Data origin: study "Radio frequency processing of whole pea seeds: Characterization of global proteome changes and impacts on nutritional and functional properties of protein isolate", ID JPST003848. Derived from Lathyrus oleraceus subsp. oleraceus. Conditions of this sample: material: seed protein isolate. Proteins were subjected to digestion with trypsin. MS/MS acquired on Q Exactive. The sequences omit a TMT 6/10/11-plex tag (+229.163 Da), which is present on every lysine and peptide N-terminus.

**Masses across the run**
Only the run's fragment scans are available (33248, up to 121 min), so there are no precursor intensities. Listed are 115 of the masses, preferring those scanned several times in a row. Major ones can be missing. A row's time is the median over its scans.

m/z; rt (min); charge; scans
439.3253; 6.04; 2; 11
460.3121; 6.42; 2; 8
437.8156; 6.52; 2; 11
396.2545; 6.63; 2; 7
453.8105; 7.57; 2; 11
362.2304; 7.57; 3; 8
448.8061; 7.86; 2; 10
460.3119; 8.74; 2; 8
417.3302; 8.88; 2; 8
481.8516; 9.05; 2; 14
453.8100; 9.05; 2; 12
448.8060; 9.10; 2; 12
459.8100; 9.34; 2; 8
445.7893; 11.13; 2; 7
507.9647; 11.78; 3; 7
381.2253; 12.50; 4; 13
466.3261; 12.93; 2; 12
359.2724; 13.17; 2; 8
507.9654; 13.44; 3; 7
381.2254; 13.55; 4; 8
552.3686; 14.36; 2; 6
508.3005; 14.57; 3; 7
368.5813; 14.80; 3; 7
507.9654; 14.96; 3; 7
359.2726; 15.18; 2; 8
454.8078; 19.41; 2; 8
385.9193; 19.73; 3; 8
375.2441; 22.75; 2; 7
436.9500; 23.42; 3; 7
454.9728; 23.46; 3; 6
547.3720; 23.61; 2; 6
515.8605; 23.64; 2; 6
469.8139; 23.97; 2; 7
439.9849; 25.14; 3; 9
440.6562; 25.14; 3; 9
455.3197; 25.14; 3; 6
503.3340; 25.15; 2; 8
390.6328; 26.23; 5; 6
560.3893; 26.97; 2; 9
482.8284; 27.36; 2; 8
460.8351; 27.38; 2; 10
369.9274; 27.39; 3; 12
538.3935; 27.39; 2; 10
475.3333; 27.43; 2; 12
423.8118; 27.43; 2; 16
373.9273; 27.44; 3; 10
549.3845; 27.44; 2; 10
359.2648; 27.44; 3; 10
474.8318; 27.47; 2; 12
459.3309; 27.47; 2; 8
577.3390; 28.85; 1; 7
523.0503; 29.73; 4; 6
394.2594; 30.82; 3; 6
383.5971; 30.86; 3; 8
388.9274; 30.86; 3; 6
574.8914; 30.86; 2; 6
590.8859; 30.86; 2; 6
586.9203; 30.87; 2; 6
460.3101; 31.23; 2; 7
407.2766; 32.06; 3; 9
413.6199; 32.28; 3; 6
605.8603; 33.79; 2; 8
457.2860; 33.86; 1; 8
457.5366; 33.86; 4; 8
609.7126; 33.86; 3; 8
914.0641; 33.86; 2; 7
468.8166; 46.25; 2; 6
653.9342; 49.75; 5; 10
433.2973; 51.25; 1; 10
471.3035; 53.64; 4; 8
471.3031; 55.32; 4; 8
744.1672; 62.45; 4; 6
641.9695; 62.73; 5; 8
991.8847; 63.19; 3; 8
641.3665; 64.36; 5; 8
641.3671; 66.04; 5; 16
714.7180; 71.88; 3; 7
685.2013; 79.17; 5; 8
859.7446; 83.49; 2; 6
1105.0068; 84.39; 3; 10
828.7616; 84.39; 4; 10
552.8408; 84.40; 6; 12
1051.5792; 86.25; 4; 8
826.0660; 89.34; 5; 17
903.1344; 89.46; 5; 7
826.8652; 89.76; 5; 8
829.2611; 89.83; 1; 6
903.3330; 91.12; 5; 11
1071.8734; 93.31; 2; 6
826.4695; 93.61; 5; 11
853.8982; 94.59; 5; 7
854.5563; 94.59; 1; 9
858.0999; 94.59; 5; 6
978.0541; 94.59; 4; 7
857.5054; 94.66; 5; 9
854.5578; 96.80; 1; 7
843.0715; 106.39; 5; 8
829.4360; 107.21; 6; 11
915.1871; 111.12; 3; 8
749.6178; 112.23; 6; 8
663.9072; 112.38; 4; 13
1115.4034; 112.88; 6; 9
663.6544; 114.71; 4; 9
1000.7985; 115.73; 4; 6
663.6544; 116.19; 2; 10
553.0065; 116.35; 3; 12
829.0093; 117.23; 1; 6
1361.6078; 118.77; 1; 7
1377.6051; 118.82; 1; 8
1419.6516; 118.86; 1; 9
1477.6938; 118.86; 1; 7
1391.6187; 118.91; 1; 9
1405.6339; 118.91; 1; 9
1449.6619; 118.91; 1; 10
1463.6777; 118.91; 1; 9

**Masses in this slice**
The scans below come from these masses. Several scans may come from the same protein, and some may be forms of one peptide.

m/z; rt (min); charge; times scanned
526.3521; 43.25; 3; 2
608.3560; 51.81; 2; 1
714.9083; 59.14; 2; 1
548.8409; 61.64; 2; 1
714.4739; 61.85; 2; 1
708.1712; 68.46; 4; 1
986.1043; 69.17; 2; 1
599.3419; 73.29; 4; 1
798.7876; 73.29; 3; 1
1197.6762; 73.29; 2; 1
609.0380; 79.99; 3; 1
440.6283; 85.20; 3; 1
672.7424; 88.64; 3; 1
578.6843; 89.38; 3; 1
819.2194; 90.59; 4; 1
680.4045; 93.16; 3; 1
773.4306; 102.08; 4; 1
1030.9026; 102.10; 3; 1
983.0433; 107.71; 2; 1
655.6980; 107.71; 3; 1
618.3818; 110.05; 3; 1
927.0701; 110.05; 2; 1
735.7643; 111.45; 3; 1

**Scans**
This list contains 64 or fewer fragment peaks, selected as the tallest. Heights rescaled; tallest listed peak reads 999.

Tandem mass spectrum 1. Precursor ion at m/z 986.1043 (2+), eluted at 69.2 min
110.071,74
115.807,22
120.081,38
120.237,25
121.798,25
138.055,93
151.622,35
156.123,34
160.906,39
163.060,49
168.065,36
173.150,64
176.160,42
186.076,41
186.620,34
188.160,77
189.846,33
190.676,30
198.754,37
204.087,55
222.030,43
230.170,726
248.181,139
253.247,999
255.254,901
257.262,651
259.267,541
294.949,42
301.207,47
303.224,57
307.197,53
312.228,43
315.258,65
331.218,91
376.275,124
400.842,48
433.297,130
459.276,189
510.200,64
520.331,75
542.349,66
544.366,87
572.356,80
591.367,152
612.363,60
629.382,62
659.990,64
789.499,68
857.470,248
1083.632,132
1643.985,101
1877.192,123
Top candidate: TQIGNNLIVVVASGK
Certainty: 99%
Other candidates: none
From: Uncharacterized protein (KIW84_061705, A0A9D4W350)
Peak identities: 376.28 -> y1, 433.30 -> y2, 520.33 -> y3, 591.37 -> y4, 789.50 -> y6, 331.22 -> b1, 459.28 -> b2, 572.36 -> b3, 629.38 -> b4, 857.47 -> b6, 1083.63 -> b8, 612.36 -> b4-NH3, 303.22 -> a1, 544.37 -> a3, 312.23 -> IVV internal, 230.17 -> tag ion

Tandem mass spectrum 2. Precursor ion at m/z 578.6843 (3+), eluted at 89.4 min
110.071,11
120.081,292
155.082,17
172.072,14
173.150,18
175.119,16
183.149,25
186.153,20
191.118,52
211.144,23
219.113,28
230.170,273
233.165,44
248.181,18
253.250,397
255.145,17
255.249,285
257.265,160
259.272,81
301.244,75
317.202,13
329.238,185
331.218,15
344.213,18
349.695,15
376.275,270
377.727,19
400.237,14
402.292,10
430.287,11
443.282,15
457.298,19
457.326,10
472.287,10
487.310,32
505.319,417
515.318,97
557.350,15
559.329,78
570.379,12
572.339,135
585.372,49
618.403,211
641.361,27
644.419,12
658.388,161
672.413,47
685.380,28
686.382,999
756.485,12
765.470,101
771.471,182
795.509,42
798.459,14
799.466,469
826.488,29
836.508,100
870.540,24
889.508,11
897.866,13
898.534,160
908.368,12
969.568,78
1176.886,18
Top candidate: VWGNLVAFLEK
Certainty: 99%
Other candidates: none
From: Eukaryotic translation initiation factor 3 subunit C (KIW84_015904, A0A9D5BS69)
Peak identities: 376.28 -> y1, 505.32 -> y2, 618.40 -> y3, 765.47 -> y4, 836.51 -> y5, 329.24 -> b1, 515.32 -> b2, 572.34 -> b3, 686.38 -> b4, 799.47 -> b5, 898.53 -> b6, 969.57 -> b7, 487.31 -> y2-H2O, 301.24 -> a1, 658.39 -> a4, 771.47 -> a5, 870.54 -> a6, 172.07 -> GN internal, 191.12 -> AF-CO internal, 219.11 -> AF internal, 120.08 -> imm(F), 230.17 -> tag ion

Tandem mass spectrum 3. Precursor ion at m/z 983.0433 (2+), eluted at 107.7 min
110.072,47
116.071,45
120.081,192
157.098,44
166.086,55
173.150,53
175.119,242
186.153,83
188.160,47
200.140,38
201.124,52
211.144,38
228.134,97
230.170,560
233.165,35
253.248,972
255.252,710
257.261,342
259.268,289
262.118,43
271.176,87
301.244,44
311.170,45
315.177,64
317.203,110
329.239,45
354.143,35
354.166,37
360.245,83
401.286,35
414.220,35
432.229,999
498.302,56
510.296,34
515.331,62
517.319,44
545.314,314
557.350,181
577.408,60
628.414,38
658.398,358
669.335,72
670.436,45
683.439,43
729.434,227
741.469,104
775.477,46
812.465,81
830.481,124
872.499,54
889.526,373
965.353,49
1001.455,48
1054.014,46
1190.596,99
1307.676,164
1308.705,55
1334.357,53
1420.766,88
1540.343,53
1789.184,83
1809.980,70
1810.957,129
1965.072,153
Top candidate: SDILATMDNFLNLLR
Certainty: 99%
Other candidates: none
From: Pullulanase 1 (KIW84_064685, A0A9D4WD95)
Peak identities: 175.12 -> y1, 401.29 -> y3, 515.33 -> y4, 628.41 -> y5, 775.48 -> y6, 889.53 -> y7, 1307.68 -> y11, 1420.77 -> y12, 317.20 -> b1, 432.23 -> b2, 545.31 -> b3, 658.40 -> b4, 729.43 -> b5, 830.48 -> b6, 1190.60 -> b9, 271.18 -> y2-NH3, 498.30 -> y4-NH3, 872.50 -> y7-NH3, 414.22 -> b2-H2O, 812.47 -> b6-H2O, 517.32 -> a3, 1965.07 -> precursor, 200.14 -> LN-CO internal, 228.13 -> LN internal, 262.12 -> NF internal, 120.08 -> imm(F), 230.17 -> tag ion

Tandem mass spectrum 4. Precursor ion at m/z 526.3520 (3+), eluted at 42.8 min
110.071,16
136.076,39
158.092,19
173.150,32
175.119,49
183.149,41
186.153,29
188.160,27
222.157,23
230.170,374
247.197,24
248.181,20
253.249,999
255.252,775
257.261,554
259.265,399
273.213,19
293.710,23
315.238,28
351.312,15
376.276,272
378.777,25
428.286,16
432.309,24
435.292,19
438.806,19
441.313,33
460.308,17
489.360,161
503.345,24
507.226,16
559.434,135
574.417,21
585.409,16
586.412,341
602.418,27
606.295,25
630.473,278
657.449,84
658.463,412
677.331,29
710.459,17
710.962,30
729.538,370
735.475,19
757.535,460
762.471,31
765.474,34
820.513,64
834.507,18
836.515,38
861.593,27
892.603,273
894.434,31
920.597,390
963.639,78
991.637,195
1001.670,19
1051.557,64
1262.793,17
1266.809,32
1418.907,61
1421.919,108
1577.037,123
Top candidate: KAVYAPLK
Certainty: 99%
Other candidates: none
From: protein disulfide-isomerase (KIW84_020884, A0A9D4Y8K6)
Peak identities: 376.28 -> y1, 489.36 -> y2, 586.41 -> y3, 293.71 -> y3^2, 657.45 -> y4, 820.51 -> y5, 658.46 -> b2, 757.54 -> b3, 920.60 -> b4, 991.64 -> b5, 559.43 -> a1, 630.47 -> a2, 729.54 -> a3, 892.60 -> a4, 963.64 -> a5, 1577.04 -> precursor, 136.08 -> imm(Y), 230.17 -> tag ion

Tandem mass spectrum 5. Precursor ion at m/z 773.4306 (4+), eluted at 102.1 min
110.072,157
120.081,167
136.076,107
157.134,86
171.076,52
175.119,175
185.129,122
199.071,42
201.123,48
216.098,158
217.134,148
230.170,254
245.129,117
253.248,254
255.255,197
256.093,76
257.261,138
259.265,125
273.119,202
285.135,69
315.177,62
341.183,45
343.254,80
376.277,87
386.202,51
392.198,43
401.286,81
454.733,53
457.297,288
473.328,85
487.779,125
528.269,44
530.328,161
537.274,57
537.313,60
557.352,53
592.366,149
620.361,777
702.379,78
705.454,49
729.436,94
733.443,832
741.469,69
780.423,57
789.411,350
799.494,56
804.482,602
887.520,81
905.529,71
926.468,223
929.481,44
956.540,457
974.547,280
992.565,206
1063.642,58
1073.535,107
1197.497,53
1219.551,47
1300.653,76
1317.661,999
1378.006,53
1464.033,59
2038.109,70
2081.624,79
Top candidate: INYLATSVIALSQGIPFFHSGDEILR
Certainty: 99%
Other candidates: none
From: Pullulanase 1 (KIW84_064685, A0A9D4WD95)
Peak identities: 175.12 -> y1, 401.29 -> y3, 530.33 -> y4, 702.38 -> y6, 789.41 -> y7, 926.47 -> y8, 1073.54 -> y9, 537.27 -> y9^2, 1317.66 -> y11, 343.25 -> b1, 457.30 -> b2, 620.36 -> b3, 733.44 -> b4, 804.48 -> b5, 905.53 -> b6, 992.57 -> b7, 386.20 -> y7-H2O^2, 454.73 -> y8-H2O^2, 528.27 -> y9-H2O^2, 887.52 -> b6-H2O, 974.55 -> b7-H2O, 592.37 -> a3, 705.45 -> a4, 157.13 -> LA-CO internal, 185.13 -> LA internal, 201.12 -> LS internal, 216.10 -> SQ internal, 217.13 -> PF-CO internal, 245.13 -> PF internal, 273.12 -> SQG internal, 285.14 -> FH internal, 392.20 -> PFF internal, 110.07 -> imm(H), 120.08 -> imm(F), 136.08 -> imm(Y), 230.17 -> tag ion

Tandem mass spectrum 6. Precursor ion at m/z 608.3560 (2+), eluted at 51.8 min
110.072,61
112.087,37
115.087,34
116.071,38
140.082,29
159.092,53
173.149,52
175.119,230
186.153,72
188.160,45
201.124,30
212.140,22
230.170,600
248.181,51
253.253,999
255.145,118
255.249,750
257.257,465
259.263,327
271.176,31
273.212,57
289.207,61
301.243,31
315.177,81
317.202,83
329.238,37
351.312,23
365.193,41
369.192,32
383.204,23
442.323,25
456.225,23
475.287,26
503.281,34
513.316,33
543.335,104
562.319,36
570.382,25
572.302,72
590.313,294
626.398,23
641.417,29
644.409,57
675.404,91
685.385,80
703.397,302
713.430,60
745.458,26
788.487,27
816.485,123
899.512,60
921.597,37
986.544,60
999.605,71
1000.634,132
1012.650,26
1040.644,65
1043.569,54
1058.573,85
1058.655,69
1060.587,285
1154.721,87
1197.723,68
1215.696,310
Top candidate: SWSLIQPR
Certainty: 99%
Other candidates: none
From: Pullulanase 1 (KIW84_064685, A0A9D4WD95)
Peak identities: 175.12 -> y1, 513.32 -> y4, 626.40 -> y5, 713.43 -> y6, 899.51 -> y7, 317.20 -> b1, 503.28 -> b2, 590.31 -> b3, 703.40 -> b4, 816.49 -> b5, 255.15 -> y2-NH3, 383.20 -> y3-NH3, 572.30 -> b3-H2O, 685.39 -> b4-H2O, 289.21 -> a1, 475.29 -> a2, 562.32 -> a3, 675.40 -> a4, 788.49 -> a5, 1215.70 -> precursor, 112.09 -> imm(R-NH3), 159.09 -> imm(W), 230.17 -> tag ion

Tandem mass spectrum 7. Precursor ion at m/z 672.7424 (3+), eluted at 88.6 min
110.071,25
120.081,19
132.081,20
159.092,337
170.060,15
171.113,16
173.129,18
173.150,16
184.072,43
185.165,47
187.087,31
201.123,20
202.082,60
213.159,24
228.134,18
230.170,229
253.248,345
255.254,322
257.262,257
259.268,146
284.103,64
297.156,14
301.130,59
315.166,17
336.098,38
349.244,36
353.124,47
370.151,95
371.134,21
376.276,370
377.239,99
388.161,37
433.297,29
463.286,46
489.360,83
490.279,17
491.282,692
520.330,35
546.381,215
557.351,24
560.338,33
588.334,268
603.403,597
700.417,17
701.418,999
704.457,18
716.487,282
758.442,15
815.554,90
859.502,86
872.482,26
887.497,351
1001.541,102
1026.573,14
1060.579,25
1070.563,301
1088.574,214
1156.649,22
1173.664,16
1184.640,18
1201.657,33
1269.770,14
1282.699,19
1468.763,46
Top candidate: FNPLWNSLVLGGIK
Certainty: 99%
Other candidates: none
From: Proteasome subunit beta (KIW84_010986, A0A9D4YML7)
Peak identities: 376.28 -> y1, 489.36 -> y2, 546.38 -> y3, 603.40 -> y4, 716.49 -> y5, 815.55 -> y6, 377.24 -> b1, 491.28 -> b2, 588.33 -> b3, 701.42 -> b4, 887.50 -> b5, 1001.54 -> b6, 1088.57 -> b7, 1201.66 -> b8, 1070.56 -> b7-H2O, 1184.64 -> b8-NH3, 349.24 -> a1, 463.29 -> a2, 560.34 -> a3, 859.50 -> a5, 1060.58 -> a7, 1173.66 -> a8, 171.11 -> LG internal, 173.13 -> SL-CO internal, 184.07 -> NS-H2O internal, 185.17 -> LV-CO internal, 201.12 -> SL internal, 202.08 -> NS internal, 213.16 -> LV internal, 228.13 -> LGG internal, 297.16 -> NSL-H2O internal, 301.13 -> WN internal, 315.17 -> NSL internal, 370.15 -> WNS-H2O internal, 388.16 -> WNS internal, 120.08 -> imm(F), 159.09 -> imm(W), 230.17 -> tag ion

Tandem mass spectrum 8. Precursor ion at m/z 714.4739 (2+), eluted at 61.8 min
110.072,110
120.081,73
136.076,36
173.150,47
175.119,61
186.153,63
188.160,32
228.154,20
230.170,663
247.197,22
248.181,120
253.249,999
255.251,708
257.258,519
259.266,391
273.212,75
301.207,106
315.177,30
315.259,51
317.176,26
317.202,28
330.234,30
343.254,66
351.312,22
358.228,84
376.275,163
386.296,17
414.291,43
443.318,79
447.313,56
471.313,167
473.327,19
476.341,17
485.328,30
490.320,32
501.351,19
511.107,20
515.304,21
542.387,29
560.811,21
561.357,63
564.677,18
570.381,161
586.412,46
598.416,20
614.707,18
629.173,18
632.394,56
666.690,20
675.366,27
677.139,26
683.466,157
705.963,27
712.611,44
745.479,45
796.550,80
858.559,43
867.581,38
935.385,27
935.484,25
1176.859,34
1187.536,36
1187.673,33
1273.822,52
Top candidate: AGLVLLANAK
Certainty: 99%
Other candidates: none
From: Enhancer of mRNA-decapping protein 4 WD40 repeat region domain-containing protein (KIW84_014712, A0A9D5BND3)
Peak identities: 376.28 -> y1, 447.31 -> y2, 561.36 -> y3, 632.39 -> y4, 745.48 -> y5, 858.56 -> y6, 301.21 -> b1, 358.23 -> b2, 471.31 -> b3, 570.38 -> b4, 683.47 -> b5, 796.55 -> b6, 867.58 -> b7, 273.21 -> a1, 330.23 -> a2, 443.32 -> a3, 542.39 -> a4, 705.96 -> precursor-NH3^2, 230.17 -> tag ion

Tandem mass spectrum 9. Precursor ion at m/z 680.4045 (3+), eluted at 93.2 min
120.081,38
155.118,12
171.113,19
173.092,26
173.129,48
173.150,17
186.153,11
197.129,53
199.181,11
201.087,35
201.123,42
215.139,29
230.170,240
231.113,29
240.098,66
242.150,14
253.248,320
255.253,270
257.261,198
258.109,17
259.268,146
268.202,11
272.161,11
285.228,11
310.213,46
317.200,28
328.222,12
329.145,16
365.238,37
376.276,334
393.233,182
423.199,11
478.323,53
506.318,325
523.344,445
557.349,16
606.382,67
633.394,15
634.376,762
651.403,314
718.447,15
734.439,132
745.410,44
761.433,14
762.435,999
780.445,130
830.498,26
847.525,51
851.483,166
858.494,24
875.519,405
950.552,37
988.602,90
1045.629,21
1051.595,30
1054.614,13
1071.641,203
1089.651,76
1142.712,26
Top candidate: YLQQLLTVAEQFK
Certainty: 99%
Other candidates: none
From: protein disulfide-isomerase (KIW84_020884, A0A9D4Y8K6)
Peak identities: 376.28 -> y1, 523.34 -> y2, 651.40 -> y3, 780.45 -> y4, 851.48 -> y5, 950.55 -> y6, 1051.60 -> y7, 393.23 -> b1, 506.32 -> b2, 634.38 -> b3, 762.44 -> b4, 875.52 -> b5, 988.60 -> b6, 1089.65 -> b7, 633.39 -> y3-H2O, 745.41 -> b4-NH3, 858.49 -> b5-NH3, 1071.64 -> b7-H2O, 365.24 -> a1, 478.32 -> a2, 606.38 -> a3, 734.44 -> a4, 847.53 -> a5, 171.11 -> VA internal, 173.09 -> AE-CO internal, 173.13 -> TV-CO internal, 197.13 -> LT-H2O internal, 201.09 -> AE internal, 201.12 -> TV internal, 215.14 -> LT internal, 240.10 -> EQ-H2O internal, 242.15 -> LQ internal, 258.11 -> EQ internal, 272.16 -> TVA internal, 310.21 -> LLT-H2O internal, 328.22 -> LLT internal, 329.15 -> AEQ internal, 120.08 -> imm(F), 230.17 -> tag ion

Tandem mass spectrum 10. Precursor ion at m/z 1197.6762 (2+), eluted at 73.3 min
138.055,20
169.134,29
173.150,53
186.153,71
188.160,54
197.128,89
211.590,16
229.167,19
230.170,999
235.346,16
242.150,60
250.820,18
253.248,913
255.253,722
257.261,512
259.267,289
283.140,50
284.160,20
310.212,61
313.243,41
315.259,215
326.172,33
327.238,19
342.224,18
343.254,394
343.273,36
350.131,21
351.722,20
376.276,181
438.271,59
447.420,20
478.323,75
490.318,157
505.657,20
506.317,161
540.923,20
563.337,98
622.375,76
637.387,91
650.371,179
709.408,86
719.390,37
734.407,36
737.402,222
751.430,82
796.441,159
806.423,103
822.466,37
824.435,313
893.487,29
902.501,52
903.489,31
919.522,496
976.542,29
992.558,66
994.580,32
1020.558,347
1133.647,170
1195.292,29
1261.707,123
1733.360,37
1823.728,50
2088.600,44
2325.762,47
Top candidate: LYGSSSPVLQLTPANFNK
Certainty: 99%
Other candidates: none
From: protein disulfide-isomerase (KIW84_020884, A0A9D4Y8K6)
Peak identities: 376.28 -> y1, 490.32 -> y2, 637.39 -> y3, 751.43 -> y4, 822.47 -> y5, 919.52 -> y6, 343.25 -> b1, 506.32 -> b2, 563.34 -> b3, 650.37 -> b4, 737.40 -> b5, 824.44 -> b6, 1020.56 -> b8, 1133.65 -> b9, 1261.71 -> b10, 734.41 -> y4-NH3, 902.50 -> y6-NH3, 719.39 -> b5-H2O, 806.42 -> b6-H2O, 315.26 -> a1, 478.32 -> a2, 622.38 -> a4, 709.41 -> a5, 796.44 -> a6, 992.56 -> a8, 169.13 -> PV-CO internal, 197.13 -> PV internal, 242.15 -> LQ internal, 283.14 -> PAN internal, 284.16 -> SPV internal, 310.21 -> PVL internal, 438.27 -> PVLQ internal, 230.17 -> tag ion

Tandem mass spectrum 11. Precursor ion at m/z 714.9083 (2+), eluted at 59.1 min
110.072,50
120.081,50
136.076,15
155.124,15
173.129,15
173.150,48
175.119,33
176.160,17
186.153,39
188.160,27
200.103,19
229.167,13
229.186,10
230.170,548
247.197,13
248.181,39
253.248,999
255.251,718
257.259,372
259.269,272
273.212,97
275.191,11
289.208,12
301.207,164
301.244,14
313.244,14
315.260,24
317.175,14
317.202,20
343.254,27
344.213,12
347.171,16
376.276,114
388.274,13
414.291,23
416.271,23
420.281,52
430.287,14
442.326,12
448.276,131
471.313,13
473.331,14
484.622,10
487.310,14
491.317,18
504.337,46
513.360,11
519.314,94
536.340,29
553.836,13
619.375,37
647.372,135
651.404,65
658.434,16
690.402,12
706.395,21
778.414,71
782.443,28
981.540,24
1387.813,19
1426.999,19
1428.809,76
Top candidate: AFAQMFQK
Certainty: 99%
Other candidates: none
From: Secondary alcohol dehydrogenase (SADH2) (KIW84_035731, A0A9D5B2S5)
Peak identities: 376.28 -> y1, 504.34 -> y2, 651.40 -> y3, 782.44 -> y4, 981.54 -> y6, 301.21 -> b1, 448.28 -> b2, 519.31 -> b3, 647.37 -> b4, 778.41 -> b5, 487.31 -> y2-NH3, 273.21 -> a1, 420.28 -> a2, 491.32 -> a3, 619.38 -> a4, 706.40 -> precursor-NH3^2, 1428.81 -> precursor, 347.17 -> FAQ internal, 120.08 -> imm(F), 230.17 -> tag ion

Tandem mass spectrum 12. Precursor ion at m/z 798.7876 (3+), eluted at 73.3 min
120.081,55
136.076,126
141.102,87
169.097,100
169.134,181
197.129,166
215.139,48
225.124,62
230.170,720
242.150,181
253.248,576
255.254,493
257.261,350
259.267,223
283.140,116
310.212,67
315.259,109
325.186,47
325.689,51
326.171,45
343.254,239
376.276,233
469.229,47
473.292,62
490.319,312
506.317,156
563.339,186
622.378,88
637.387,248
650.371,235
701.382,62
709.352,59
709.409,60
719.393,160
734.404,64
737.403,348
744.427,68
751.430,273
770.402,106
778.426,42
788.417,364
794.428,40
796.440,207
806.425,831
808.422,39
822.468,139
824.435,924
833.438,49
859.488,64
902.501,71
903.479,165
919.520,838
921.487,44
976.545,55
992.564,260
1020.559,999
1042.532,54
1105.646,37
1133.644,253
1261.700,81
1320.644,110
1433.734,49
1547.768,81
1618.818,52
The same neutral mass as scan 10, in a different charge state and at about the same time. Shared peaks include that scan's b9, b10, y1, y2, y3, y4, y5 and y6.
Top candidate: LYGSSSPVLQLTPANFNK
Certainty: 98%
Other candidates: none
From: protein disulfide-isomerase (KIW84_020884, A0A9D4Y8K6)
Peak identities: 376.28 -> y1, 490.32 -> y2, 637.39 -> y3, 751.43 -> y4, 822.47 -> y5, 919.52 -> y6, 343.25 -> b1, 506.32 -> b2, 563.34 -> b3, 650.37 -> b4, 737.40 -> b5, 824.44 -> b6, 921.49 -> b7, 1020.56 -> b8, 1133.64 -> b9, 1261.70 -> b10, 473.29 -> y2-NH3, 734.40 -> y4-NH3, 902.50 -> y6-NH3, 719.39 -> b5-H2O, 806.43 -> b6-H2O, 903.48 -> b7-H2O, 315.26 -> a1, 622.38 -> a4, 709.41 -> a5, 796.44 -> a6, 992.56 -> a8, 1105.65 -> a9, 141.10 -> PA-CO internal, 169.10 -> PA internal, 169.13 -> PV-CO internal, 197.13 -> PV internal, 215.14 -> LT internal, 242.15 -> LQ internal, 283.14 -> PAN internal, 310.21 -> PVL internal, 120.08 -> imm(F), 136.08 -> imm(Y), 230.17 -> tag ion

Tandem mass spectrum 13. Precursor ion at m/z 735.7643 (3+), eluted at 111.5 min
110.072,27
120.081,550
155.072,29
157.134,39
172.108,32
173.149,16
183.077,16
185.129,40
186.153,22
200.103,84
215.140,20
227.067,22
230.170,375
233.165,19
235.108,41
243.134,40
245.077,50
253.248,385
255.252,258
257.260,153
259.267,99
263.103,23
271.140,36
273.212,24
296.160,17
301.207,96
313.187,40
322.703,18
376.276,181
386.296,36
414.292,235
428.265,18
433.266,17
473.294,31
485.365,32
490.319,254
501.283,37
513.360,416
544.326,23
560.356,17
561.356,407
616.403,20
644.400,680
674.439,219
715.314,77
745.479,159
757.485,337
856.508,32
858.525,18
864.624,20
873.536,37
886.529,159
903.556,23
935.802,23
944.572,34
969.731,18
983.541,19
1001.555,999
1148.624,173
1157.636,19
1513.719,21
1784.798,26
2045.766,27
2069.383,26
Top candidate: ALVMLEDFLAQALANK
Certainty: 99%
Other candidates: none
From: Eukaryotic translation initiation factor 3 subunit C (KIW84_041346, A0A9D5AR12)
Peak identities: 376.28 -> y1, 490.32 -> y2, 561.36 -> y3, 674.44 -> y4, 745.48 -> y5, 873.54 -> y6, 944.57 -> y7, 301.21 -> b1, 414.29 -> b2, 513.36 -> b3, 644.40 -> b4, 757.49 -> b5, 886.53 -> b6, 1001.56 -> b7, 1148.62 -> b8, 473.29 -> y2-NH3, 544.33 -> y3-NH3, 856.51 -> y6-NH3, 983.54 -> b7-H2O, 273.21 -> a1, 386.30 -> a2, 485.37 -> a3, 616.40 -> a4, 157.13 -> LA-CO internal, 172.11 -> AQ-CO internal, 185.13 -> LA internal, 200.10 -> AQ internal, 215.14 -> LE-CO internal, 227.07 -> ED-H2O internal, 235.11 -> DF-CO internal, 243.13 -> LE internal, 245.08 -> ED internal, 263.10 -> DF internal, 271.14 -> AQA internal, 313.19 -> LAQ internal, 120.08 -> imm(F), 230.17 -> tag ion

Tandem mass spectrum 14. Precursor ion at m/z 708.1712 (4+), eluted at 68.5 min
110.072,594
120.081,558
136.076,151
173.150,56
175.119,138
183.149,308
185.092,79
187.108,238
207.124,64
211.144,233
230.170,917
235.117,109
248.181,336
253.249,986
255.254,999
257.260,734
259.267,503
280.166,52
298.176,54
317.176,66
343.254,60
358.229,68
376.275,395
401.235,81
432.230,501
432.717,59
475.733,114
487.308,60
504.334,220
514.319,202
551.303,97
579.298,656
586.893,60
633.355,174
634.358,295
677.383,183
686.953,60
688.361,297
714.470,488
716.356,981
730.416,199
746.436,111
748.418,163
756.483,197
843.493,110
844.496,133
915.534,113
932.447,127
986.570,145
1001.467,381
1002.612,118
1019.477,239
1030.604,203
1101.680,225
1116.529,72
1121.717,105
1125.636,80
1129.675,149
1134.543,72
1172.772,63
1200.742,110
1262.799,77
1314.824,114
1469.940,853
Top candidate: SDFHFSSPIIPSLTKPLQK
Certainty: 99%
Other candidates: none
From: Clp R domain-containing protein (KIW84_013161, A0A9D5BJM7)
Peak identities: 376.28 -> y1, 504.33 -> y2, 714.47 -> y4, 1172.77 -> y6, 586.89 -> y6^2, 686.95 -> y8^2, 1469.94 -> y9, 432.23 -> b2, 579.30 -> b3, 716.36 -> b4, 475.73 -> b6^2, 1134.54 -> b8, 487.31 -> y2-NH3, 932.45 -> b6-H2O, 1019.48 -> b7-H2O, 1116.53 -> b8-H2O, 551.30 -> a3, 688.36 -> a4, 280.17 -> SPI-H2O internal, 298.18 -> SPI internal, 756.48 -> PSLTK internal, 110.07 -> imm(H), 120.08 -> imm(F), 230.17 -> tag ion

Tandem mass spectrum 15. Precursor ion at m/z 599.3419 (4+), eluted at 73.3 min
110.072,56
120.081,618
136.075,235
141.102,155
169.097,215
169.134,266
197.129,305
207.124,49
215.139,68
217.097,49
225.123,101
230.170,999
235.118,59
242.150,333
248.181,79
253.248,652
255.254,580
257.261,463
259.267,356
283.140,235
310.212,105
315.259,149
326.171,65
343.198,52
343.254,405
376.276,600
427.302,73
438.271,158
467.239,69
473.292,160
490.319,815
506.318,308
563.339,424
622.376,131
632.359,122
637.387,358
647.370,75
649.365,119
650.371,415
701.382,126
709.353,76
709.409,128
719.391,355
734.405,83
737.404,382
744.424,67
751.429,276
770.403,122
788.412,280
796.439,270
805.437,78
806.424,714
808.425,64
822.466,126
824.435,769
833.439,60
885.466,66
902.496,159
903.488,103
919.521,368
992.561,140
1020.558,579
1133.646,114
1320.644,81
The same neutral mass as scan 10, in a different charge state and at about the same time. The peaks in common include that scan's b8, b9, y1, y2, y3, y4, y5 and y6.
Top candidate: LYGSSSPVLQLTPANFNK
Certainty: 98%
Other candidates: none
From: protein disulfide-isomerase (KIW84_020884, A0A9D4Y8K6)
Peak identities: 376.28 -> y1, 490.32 -> y2, 637.39 -> y3, 751.43 -> y4, 822.47 -> y5, 919.52 -> y6, 343.25 -> b1, 506.32 -> b2, 563.34 -> b3, 650.37 -> b4, 737.40 -> b5, 824.44 -> b6, 1020.56 -> b8, 1133.65 -> b9, 473.29 -> y2-NH3, 734.41 -> y4-NH3, 805.44 -> y5-NH3, 902.50 -> y6-NH3, 632.36 -> b4-H2O, 719.39 -> b5-H2O, 806.42 -> b6-H2O, 315.26 -> a1, 622.38 -> a4, 709.41 -> a5, 796.44 -> a6, 992.56 -> a8, 141.10 -> PA-CO internal, 169.10 -> PA internal, 169.13 -> PV-CO internal, 197.13 -> PV internal, 215.14 -> LT internal, 242.15 -> LQ internal, 283.14 -> PAN internal, 310.21 -> PVL internal, 343.20 -> QLT internal, 438.27 -> PVLQ internal, 120.08 -> imm(F), 136.08 -> imm(Y), 230.17 -> tag ion

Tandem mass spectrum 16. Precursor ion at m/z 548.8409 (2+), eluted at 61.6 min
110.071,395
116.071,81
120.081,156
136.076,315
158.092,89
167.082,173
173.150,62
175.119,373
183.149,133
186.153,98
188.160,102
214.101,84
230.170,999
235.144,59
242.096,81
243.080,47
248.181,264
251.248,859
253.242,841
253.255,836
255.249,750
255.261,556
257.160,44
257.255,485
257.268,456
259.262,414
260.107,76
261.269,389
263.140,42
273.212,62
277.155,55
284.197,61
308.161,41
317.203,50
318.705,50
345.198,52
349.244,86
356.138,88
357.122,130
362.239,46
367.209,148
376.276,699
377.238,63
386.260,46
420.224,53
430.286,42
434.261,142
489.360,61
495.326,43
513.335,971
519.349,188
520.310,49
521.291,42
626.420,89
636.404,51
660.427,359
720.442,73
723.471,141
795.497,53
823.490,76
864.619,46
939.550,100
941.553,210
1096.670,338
Top candidate: FGLLYVR
Certainty: 65%
Other candidates: other - 35%
From: TauD/TfdA-like domain-containing protein (KIW84_058132, A0A9D4X470), if the peptide is right
Peak identities: 175.12 -> y1, 720.44 -> y6, 377.24 -> b1, 434.26 -> b2, 660.43 -> b4, 823.49 -> b5, 158.09 -> y1-NH3, 257.16 -> y2-NH3, 420.22 -> y3-NH3, 349.24 -> a1, 519.35 -> a3, 795.50 -> a5, 1096.67 -> precursor, 120.08 -> imm(F), 136.08 -> imm(Y), 230.17 -> tag ion

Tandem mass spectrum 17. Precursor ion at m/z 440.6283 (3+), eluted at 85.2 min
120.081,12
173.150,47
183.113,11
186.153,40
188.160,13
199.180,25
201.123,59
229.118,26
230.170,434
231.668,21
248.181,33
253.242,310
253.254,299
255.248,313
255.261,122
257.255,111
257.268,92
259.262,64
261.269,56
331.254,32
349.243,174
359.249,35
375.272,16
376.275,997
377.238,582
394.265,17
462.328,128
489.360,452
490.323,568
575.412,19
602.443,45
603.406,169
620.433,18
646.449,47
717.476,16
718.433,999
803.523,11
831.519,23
Top candidate: FILDLLK
Certainty: 95%
Other candidates: none
From: 60S ribosomal protein L17B (KIW84_071968, A0A9D4ZWK1)
Peak identities: 376.28 -> y1, 489.36 -> y2, 602.44 -> y3, 717.48 -> y4, 377.24 -> b1, 490.32 -> b2, 603.41 -> b3, 718.43 -> b4, 831.52 -> b5, 359.25 -> y1-NH3, 349.24 -> a1, 462.33 -> a2, 575.41 -> a3, 803.52 -> a5, 201.12 -> LD-CO internal, 229.12 -> LD internal, 120.08 -> imm(F), 230.17 -> tag ion

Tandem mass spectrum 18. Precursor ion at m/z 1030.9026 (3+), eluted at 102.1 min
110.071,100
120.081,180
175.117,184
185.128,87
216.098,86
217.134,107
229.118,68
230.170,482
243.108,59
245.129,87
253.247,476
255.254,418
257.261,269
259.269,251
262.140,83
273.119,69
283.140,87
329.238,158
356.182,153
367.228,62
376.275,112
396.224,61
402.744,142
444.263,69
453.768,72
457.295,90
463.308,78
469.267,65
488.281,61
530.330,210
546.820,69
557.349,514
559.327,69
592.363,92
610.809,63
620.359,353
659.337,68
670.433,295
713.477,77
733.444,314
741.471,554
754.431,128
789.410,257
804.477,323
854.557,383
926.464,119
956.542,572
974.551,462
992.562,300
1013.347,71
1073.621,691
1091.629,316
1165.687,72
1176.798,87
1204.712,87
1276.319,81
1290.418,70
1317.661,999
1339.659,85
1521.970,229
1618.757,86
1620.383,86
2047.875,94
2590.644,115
The same neutral mass as scan 5, at another charge and at about the same time. Recurring here: that scan's b4, b5, b7, y1, y4, y7, y8 and y11.
Top candidate: INYLATSVIALSQGIPFFHSGDEILR
Certainty: 99%
Other candidates: none
From: Pullulanase 1 (KIW84_064685, A0A9D4WD95)
Peak identities: 175.12 -> y1, 530.33 -> y4, 789.41 -> y7, 926.46 -> y8, 610.81 -> y10^2, 1317.66 -> y11, 659.34 -> y11^2, 457.30 -> b2, 620.36 -> b3, 733.44 -> b4, 804.48 -> b5, 992.56 -> b7, 1091.63 -> b8, 1204.71 -> b9, 974.55 -> b7-H2O, 1073.62 -> b8-H2O, 592.36 -> a3, 185.13 -> LA internal, 216.10 -> SQ internal, 217.13 -> PF-CO internal, 245.13 -> PF internal, 273.12 -> SQG internal, 396.22 -> QGIP internal, 110.07 -> imm(H), 120.08 -> imm(F), 230.17 -> tag ion

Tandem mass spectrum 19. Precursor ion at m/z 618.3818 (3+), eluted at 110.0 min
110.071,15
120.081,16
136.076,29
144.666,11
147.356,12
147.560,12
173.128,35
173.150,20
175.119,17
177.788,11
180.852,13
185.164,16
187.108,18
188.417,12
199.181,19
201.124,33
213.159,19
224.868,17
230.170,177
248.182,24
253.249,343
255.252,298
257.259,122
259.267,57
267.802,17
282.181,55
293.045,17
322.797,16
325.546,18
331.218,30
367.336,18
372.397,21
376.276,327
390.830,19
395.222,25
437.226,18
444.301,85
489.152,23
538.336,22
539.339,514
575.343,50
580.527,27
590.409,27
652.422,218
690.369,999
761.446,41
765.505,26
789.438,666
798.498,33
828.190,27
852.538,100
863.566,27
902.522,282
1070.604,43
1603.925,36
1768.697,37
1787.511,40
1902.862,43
Top candidate: TLMDVLVSLIYK
Certainty: 99%
Other candidates: none
From: Eukaryotic translation initiation factor 3 subunit C (KIW84_015904, A0A9D5BS69)
Peak identities: 376.28 -> y1, 539.34 -> y2, 652.42 -> y3, 765.51 -> y4, 852.54 -> y5, 331.22 -> b1, 444.30 -> b2, 575.34 -> b3, 690.37 -> b4, 789.44 -> b5, 902.52 -> b6, 1070.60 -> b8-H2O, 761.45 -> a5, 173.13 -> SL-CO internal, 185.16 -> VL-CO internal, 187.11 -> VS internal, 201.12 -> SL internal, 213.16 -> VL internal, 136.08 -> imm(Y), 230.17 -> tag ion

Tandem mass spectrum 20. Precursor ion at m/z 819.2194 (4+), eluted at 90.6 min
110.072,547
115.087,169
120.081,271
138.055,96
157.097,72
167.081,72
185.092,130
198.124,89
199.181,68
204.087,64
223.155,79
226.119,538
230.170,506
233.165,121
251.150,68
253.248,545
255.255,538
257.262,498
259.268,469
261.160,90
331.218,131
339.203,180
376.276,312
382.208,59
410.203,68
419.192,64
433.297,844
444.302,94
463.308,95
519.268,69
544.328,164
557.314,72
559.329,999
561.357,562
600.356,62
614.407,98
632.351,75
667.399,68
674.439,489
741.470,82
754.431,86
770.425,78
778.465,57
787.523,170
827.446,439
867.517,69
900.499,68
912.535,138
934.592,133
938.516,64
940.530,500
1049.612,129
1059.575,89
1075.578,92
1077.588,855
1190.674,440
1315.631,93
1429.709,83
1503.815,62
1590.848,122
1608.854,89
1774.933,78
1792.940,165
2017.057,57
Top candidate: GLITPGQSVLIEPTSGNTGIGLAFMAAAK isolated at M+1
Certainty: 45%
Other candidates: HIDLHDKADRIQNAILNTIAEGK isolated at M+1 - 20%; other - 35%
The fragments do not clearly separate these candidates.
From: Cysteine synthase (KIW84_046431, A0A9D5AYL8), if the peptide is right
Peak identities (first sequence): 376.28 -> y1, 938.52 -> y7, 614.41 -> b4, 120.08 -> imm(F), 230.17 -> tag ion

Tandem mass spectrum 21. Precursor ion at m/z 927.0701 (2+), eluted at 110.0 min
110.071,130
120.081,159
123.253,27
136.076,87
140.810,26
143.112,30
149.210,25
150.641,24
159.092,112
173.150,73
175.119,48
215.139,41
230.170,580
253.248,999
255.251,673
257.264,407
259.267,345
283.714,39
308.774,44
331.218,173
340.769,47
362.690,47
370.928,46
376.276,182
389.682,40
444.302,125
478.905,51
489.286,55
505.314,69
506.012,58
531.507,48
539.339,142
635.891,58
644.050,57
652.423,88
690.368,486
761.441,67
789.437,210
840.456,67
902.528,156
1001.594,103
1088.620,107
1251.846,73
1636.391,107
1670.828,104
The same neutral mass as scan 19, at another charge and at about the same time. Shared peaks include that scan's b1, b2, b4, b5, b6, y1, y2 and y3.
Top candidate: TLMDVLVSLIYK
Certainty: 99%
Other candidates: none
From: Eukaryotic translation initiation factor 3 subunit C (KIW84_015904, A0A9D5BS69)
Peak identities: 376.28 -> y1, 539.34 -> y2, 652.42 -> y3, 331.22 -> b1, 444.30 -> b2, 690.37 -> b4, 789.44 -> b5, 902.53 -> b6, 1001.59 -> b7, 1088.62 -> b8, 761.44 -> a5, 136.08 -> imm(Y), 230.17 -> tag ion

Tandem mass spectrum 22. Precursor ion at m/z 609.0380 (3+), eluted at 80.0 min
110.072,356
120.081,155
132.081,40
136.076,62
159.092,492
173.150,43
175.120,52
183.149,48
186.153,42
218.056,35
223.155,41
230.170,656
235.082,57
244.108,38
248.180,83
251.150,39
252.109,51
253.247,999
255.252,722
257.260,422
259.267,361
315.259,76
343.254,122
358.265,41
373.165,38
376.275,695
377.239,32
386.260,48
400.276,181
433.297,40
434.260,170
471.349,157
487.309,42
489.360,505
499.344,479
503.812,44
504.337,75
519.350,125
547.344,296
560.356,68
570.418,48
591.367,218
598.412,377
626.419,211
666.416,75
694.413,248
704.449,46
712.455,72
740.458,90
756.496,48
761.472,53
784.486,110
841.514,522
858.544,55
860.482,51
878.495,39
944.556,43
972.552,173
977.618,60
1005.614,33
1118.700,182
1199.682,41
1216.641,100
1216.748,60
Top candidate: LGVVWGMLNHLK
Certainty: 99%
Other candidates: none
From: oligopeptidase A (KIW84_023900, A0A9D5BCB2)
Peak identities: 376.28 -> y1, 489.36 -> y2, 626.42 -> y3, 740.46 -> y4, 343.25 -> b1, 400.28 -> b2, 499.34 -> b3, 598.41 -> b4, 784.49 -> b5, 841.51 -> b6, 972.55 -> b7, 1199.68 -> b9, 358.27 -> y1-H2O, 315.26 -> a1, 471.35 -> a3, 570.42 -> a4, 756.50 -> a5, 944.56 -> a7, 223.16 -> HL-CO internal, 244.11 -> WG internal, 251.15 -> HL internal, 252.11 -> NH internal, 110.07 -> imm(H), 159.09 -> imm(W), 230.17 -> tag ion

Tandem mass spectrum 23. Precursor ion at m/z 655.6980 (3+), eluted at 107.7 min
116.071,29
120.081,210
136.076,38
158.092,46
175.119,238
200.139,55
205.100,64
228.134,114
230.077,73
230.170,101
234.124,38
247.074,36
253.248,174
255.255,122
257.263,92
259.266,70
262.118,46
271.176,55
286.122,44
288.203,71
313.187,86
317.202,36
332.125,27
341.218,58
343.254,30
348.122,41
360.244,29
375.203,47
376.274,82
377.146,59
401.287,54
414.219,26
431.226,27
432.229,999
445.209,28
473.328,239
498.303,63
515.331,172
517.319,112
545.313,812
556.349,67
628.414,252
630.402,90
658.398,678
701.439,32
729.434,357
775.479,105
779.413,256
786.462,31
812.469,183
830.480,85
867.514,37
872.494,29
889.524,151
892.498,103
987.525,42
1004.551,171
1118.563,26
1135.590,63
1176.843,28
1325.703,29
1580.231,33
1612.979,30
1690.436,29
The same neutral mass as scan 3, at another charge and at about the same time. Recurring here: that scan's b5, b6, y1, y3, y4, y5, y6 and y7.
Top candidate: SDILATMDNFLNLLR
Certainty: 99%
Other candidates: none
From: Pullulanase 1 (KIW84_064685, A0A9D4WD95)
Peak identities: 175.12 -> y1, 288.20 -> y2, 401.29 -> y3, 515.33 -> y4, 628.41 -> y5, 775.48 -> y6, 889.52 -> y7, 1004.55 -> y8, 1135.59 -> y9, 317.20 -> b1, 432.23 -> b2, 545.31 -> b3, 658.40 -> b4, 729.43 -> b5, 830.48 -> b6, 158.09 -> y1-NH3, 271.18 -> y2-NH3, 498.30 -> y4-NH3, 872.49 -> y7-NH3, 987.53 -> y8-NH3, 1118.56 -> y9-NH3, 414.22 -> b2-H2O, 812.47 -> b6-H2O, 517.32 -> a3, 630.40 -> a4, 701.44 -> a5, 200.14 -> LN-CO internal, 228.13 -> LN internal, 230.08 -> DN internal, 234.12 -> NF-CO internal, 247.07 -> MD internal, 262.12 -> NF internal, 341.22 -> LNL internal, 348.12 -> TMD internal, 375.20 -> NFL internal, 377.15 -> DNF internal, 120.08 -> imm(F), 230.17 -> tag ion

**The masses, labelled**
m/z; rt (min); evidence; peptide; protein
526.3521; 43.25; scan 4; KAVYAPLK; protein disulfide-isomerase (A0A9D4Y8K6)
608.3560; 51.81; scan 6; SWSLIQPR; Pullulanase 1 (A0A9D4WD95)
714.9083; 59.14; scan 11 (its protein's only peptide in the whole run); AFAQMFQK; Secondary alcohol dehydrogenase (SADH2) (A0A9D5B2S5) (rests on one peptide)
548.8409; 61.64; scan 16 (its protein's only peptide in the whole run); FGLLYVR (uncertain); TauD/TfdA-like domain-containing protein (A0A9D4X470), if the peptide is right (rests on one peptide)
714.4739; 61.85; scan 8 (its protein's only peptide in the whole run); AGLVLLANAK; Enhancer of mRNA-decapping protein 4 WD40 repeat region domain-containing protein (A0A9D5BND3) (rests on one peptide)
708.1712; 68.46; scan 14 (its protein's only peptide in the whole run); SDFHFSSPIIPSLTKPLQK; Clp R domain-containing protein (A0A9D5BJM7) (rests on one peptide)
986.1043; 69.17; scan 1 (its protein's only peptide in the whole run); TQIGNNLIVVVASGK; Uncharacterized protein (A0A9D4W350) (rests on one peptide)
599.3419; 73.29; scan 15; LYGSSSPVLQLTPANFNK; protein disulfide-isomerase (A0A9D4Y8K6)
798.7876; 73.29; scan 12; LYGSSSPVLQLTPANFNK; protein disulfide-isomerase (A0A9D4Y8K6)
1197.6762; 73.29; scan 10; LYGSSSPVLQLTPANFNK; protein disulfide-isomerase (A0A9D4Y8K6)
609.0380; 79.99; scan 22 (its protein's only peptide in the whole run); LGVVWGMLNHLK; oligopeptidase A (A0A9D5BCB2) (rests on one peptide)
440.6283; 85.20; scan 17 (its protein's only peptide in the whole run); FILDLLK; 60S ribosomal protein L17B (A0A9D4ZWK1) (rests on one peptide)
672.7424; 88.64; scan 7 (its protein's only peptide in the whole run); FNPLWNSLVLGGIK; Proteasome subunit beta (A0A9D4YML7) (rests on one peptide)
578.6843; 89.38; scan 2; VWGNLVAFLEK; Eukaryotic translation initiation factor 3 subunit C (A0A9D5BS69)
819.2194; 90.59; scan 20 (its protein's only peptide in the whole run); GLITPGQSVLIEPTSGNTGIGLAFMAAAK isolated at M+1 (only a guess); Cysteine synthase (A0A9D5AYL8), if the peptide is right (rests on one peptide)
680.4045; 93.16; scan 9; YLQQLLTVAEQFK; protein disulfide-isomerase (A0A9D4Y8K6)
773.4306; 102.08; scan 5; INYLATSVIALSQGIPFFHSGDEILR; Pullulanase 1 (A0A9D4WD95)
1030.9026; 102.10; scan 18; INYLATSVIALSQGIPFFHSGDEILR; Pullulanase 1 (A0A9D4WD95)
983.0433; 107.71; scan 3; SDILATMDNFLNLLR; Pullulanase 1 (A0A9D4WD95)
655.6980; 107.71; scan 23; SDILATMDNFLNLLR; Pullulanase 1 (A0A9D4WD95)
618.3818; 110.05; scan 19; TLMDVLVSLIYK; Eukaryotic translation initiation factor 3 subunit C (A0A9D5BS69)
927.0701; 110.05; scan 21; TLMDVLVSLIYK; Eukaryotic translation initiation factor 3 subunit C (A0A9D5BS69)
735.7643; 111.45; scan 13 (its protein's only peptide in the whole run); ALVMLEDFLAQALANK; Eukaryotic translation initiation factor 3 subunit C (A0A9D5AR12) (rests on one peptide)

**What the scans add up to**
- Scans 2, 19 and 21: 2 peptides of Eukaryotic translation initiation factor 3 subunit C (KIW84_015904, A0A9D5BS69). These scans cover residues 366-376 and 495-506 of its 929 residues.
- Scans 3, 5, 6, 18 and 23: 3 peptides of Pullulanase 1 (KIW84_064685, A0A9D4WD95). These scans cover residues 732-757, 797-804 and 815-829 of its 952 residues.
- Scans 4, 9, 10, 12 and 15: 3 peptides of protein disulfide-isomerase (KIW84_020884, A0A9D4Y8K6). These scans cover residues 24-41, 312-324 and 362-369 of its 435 residues.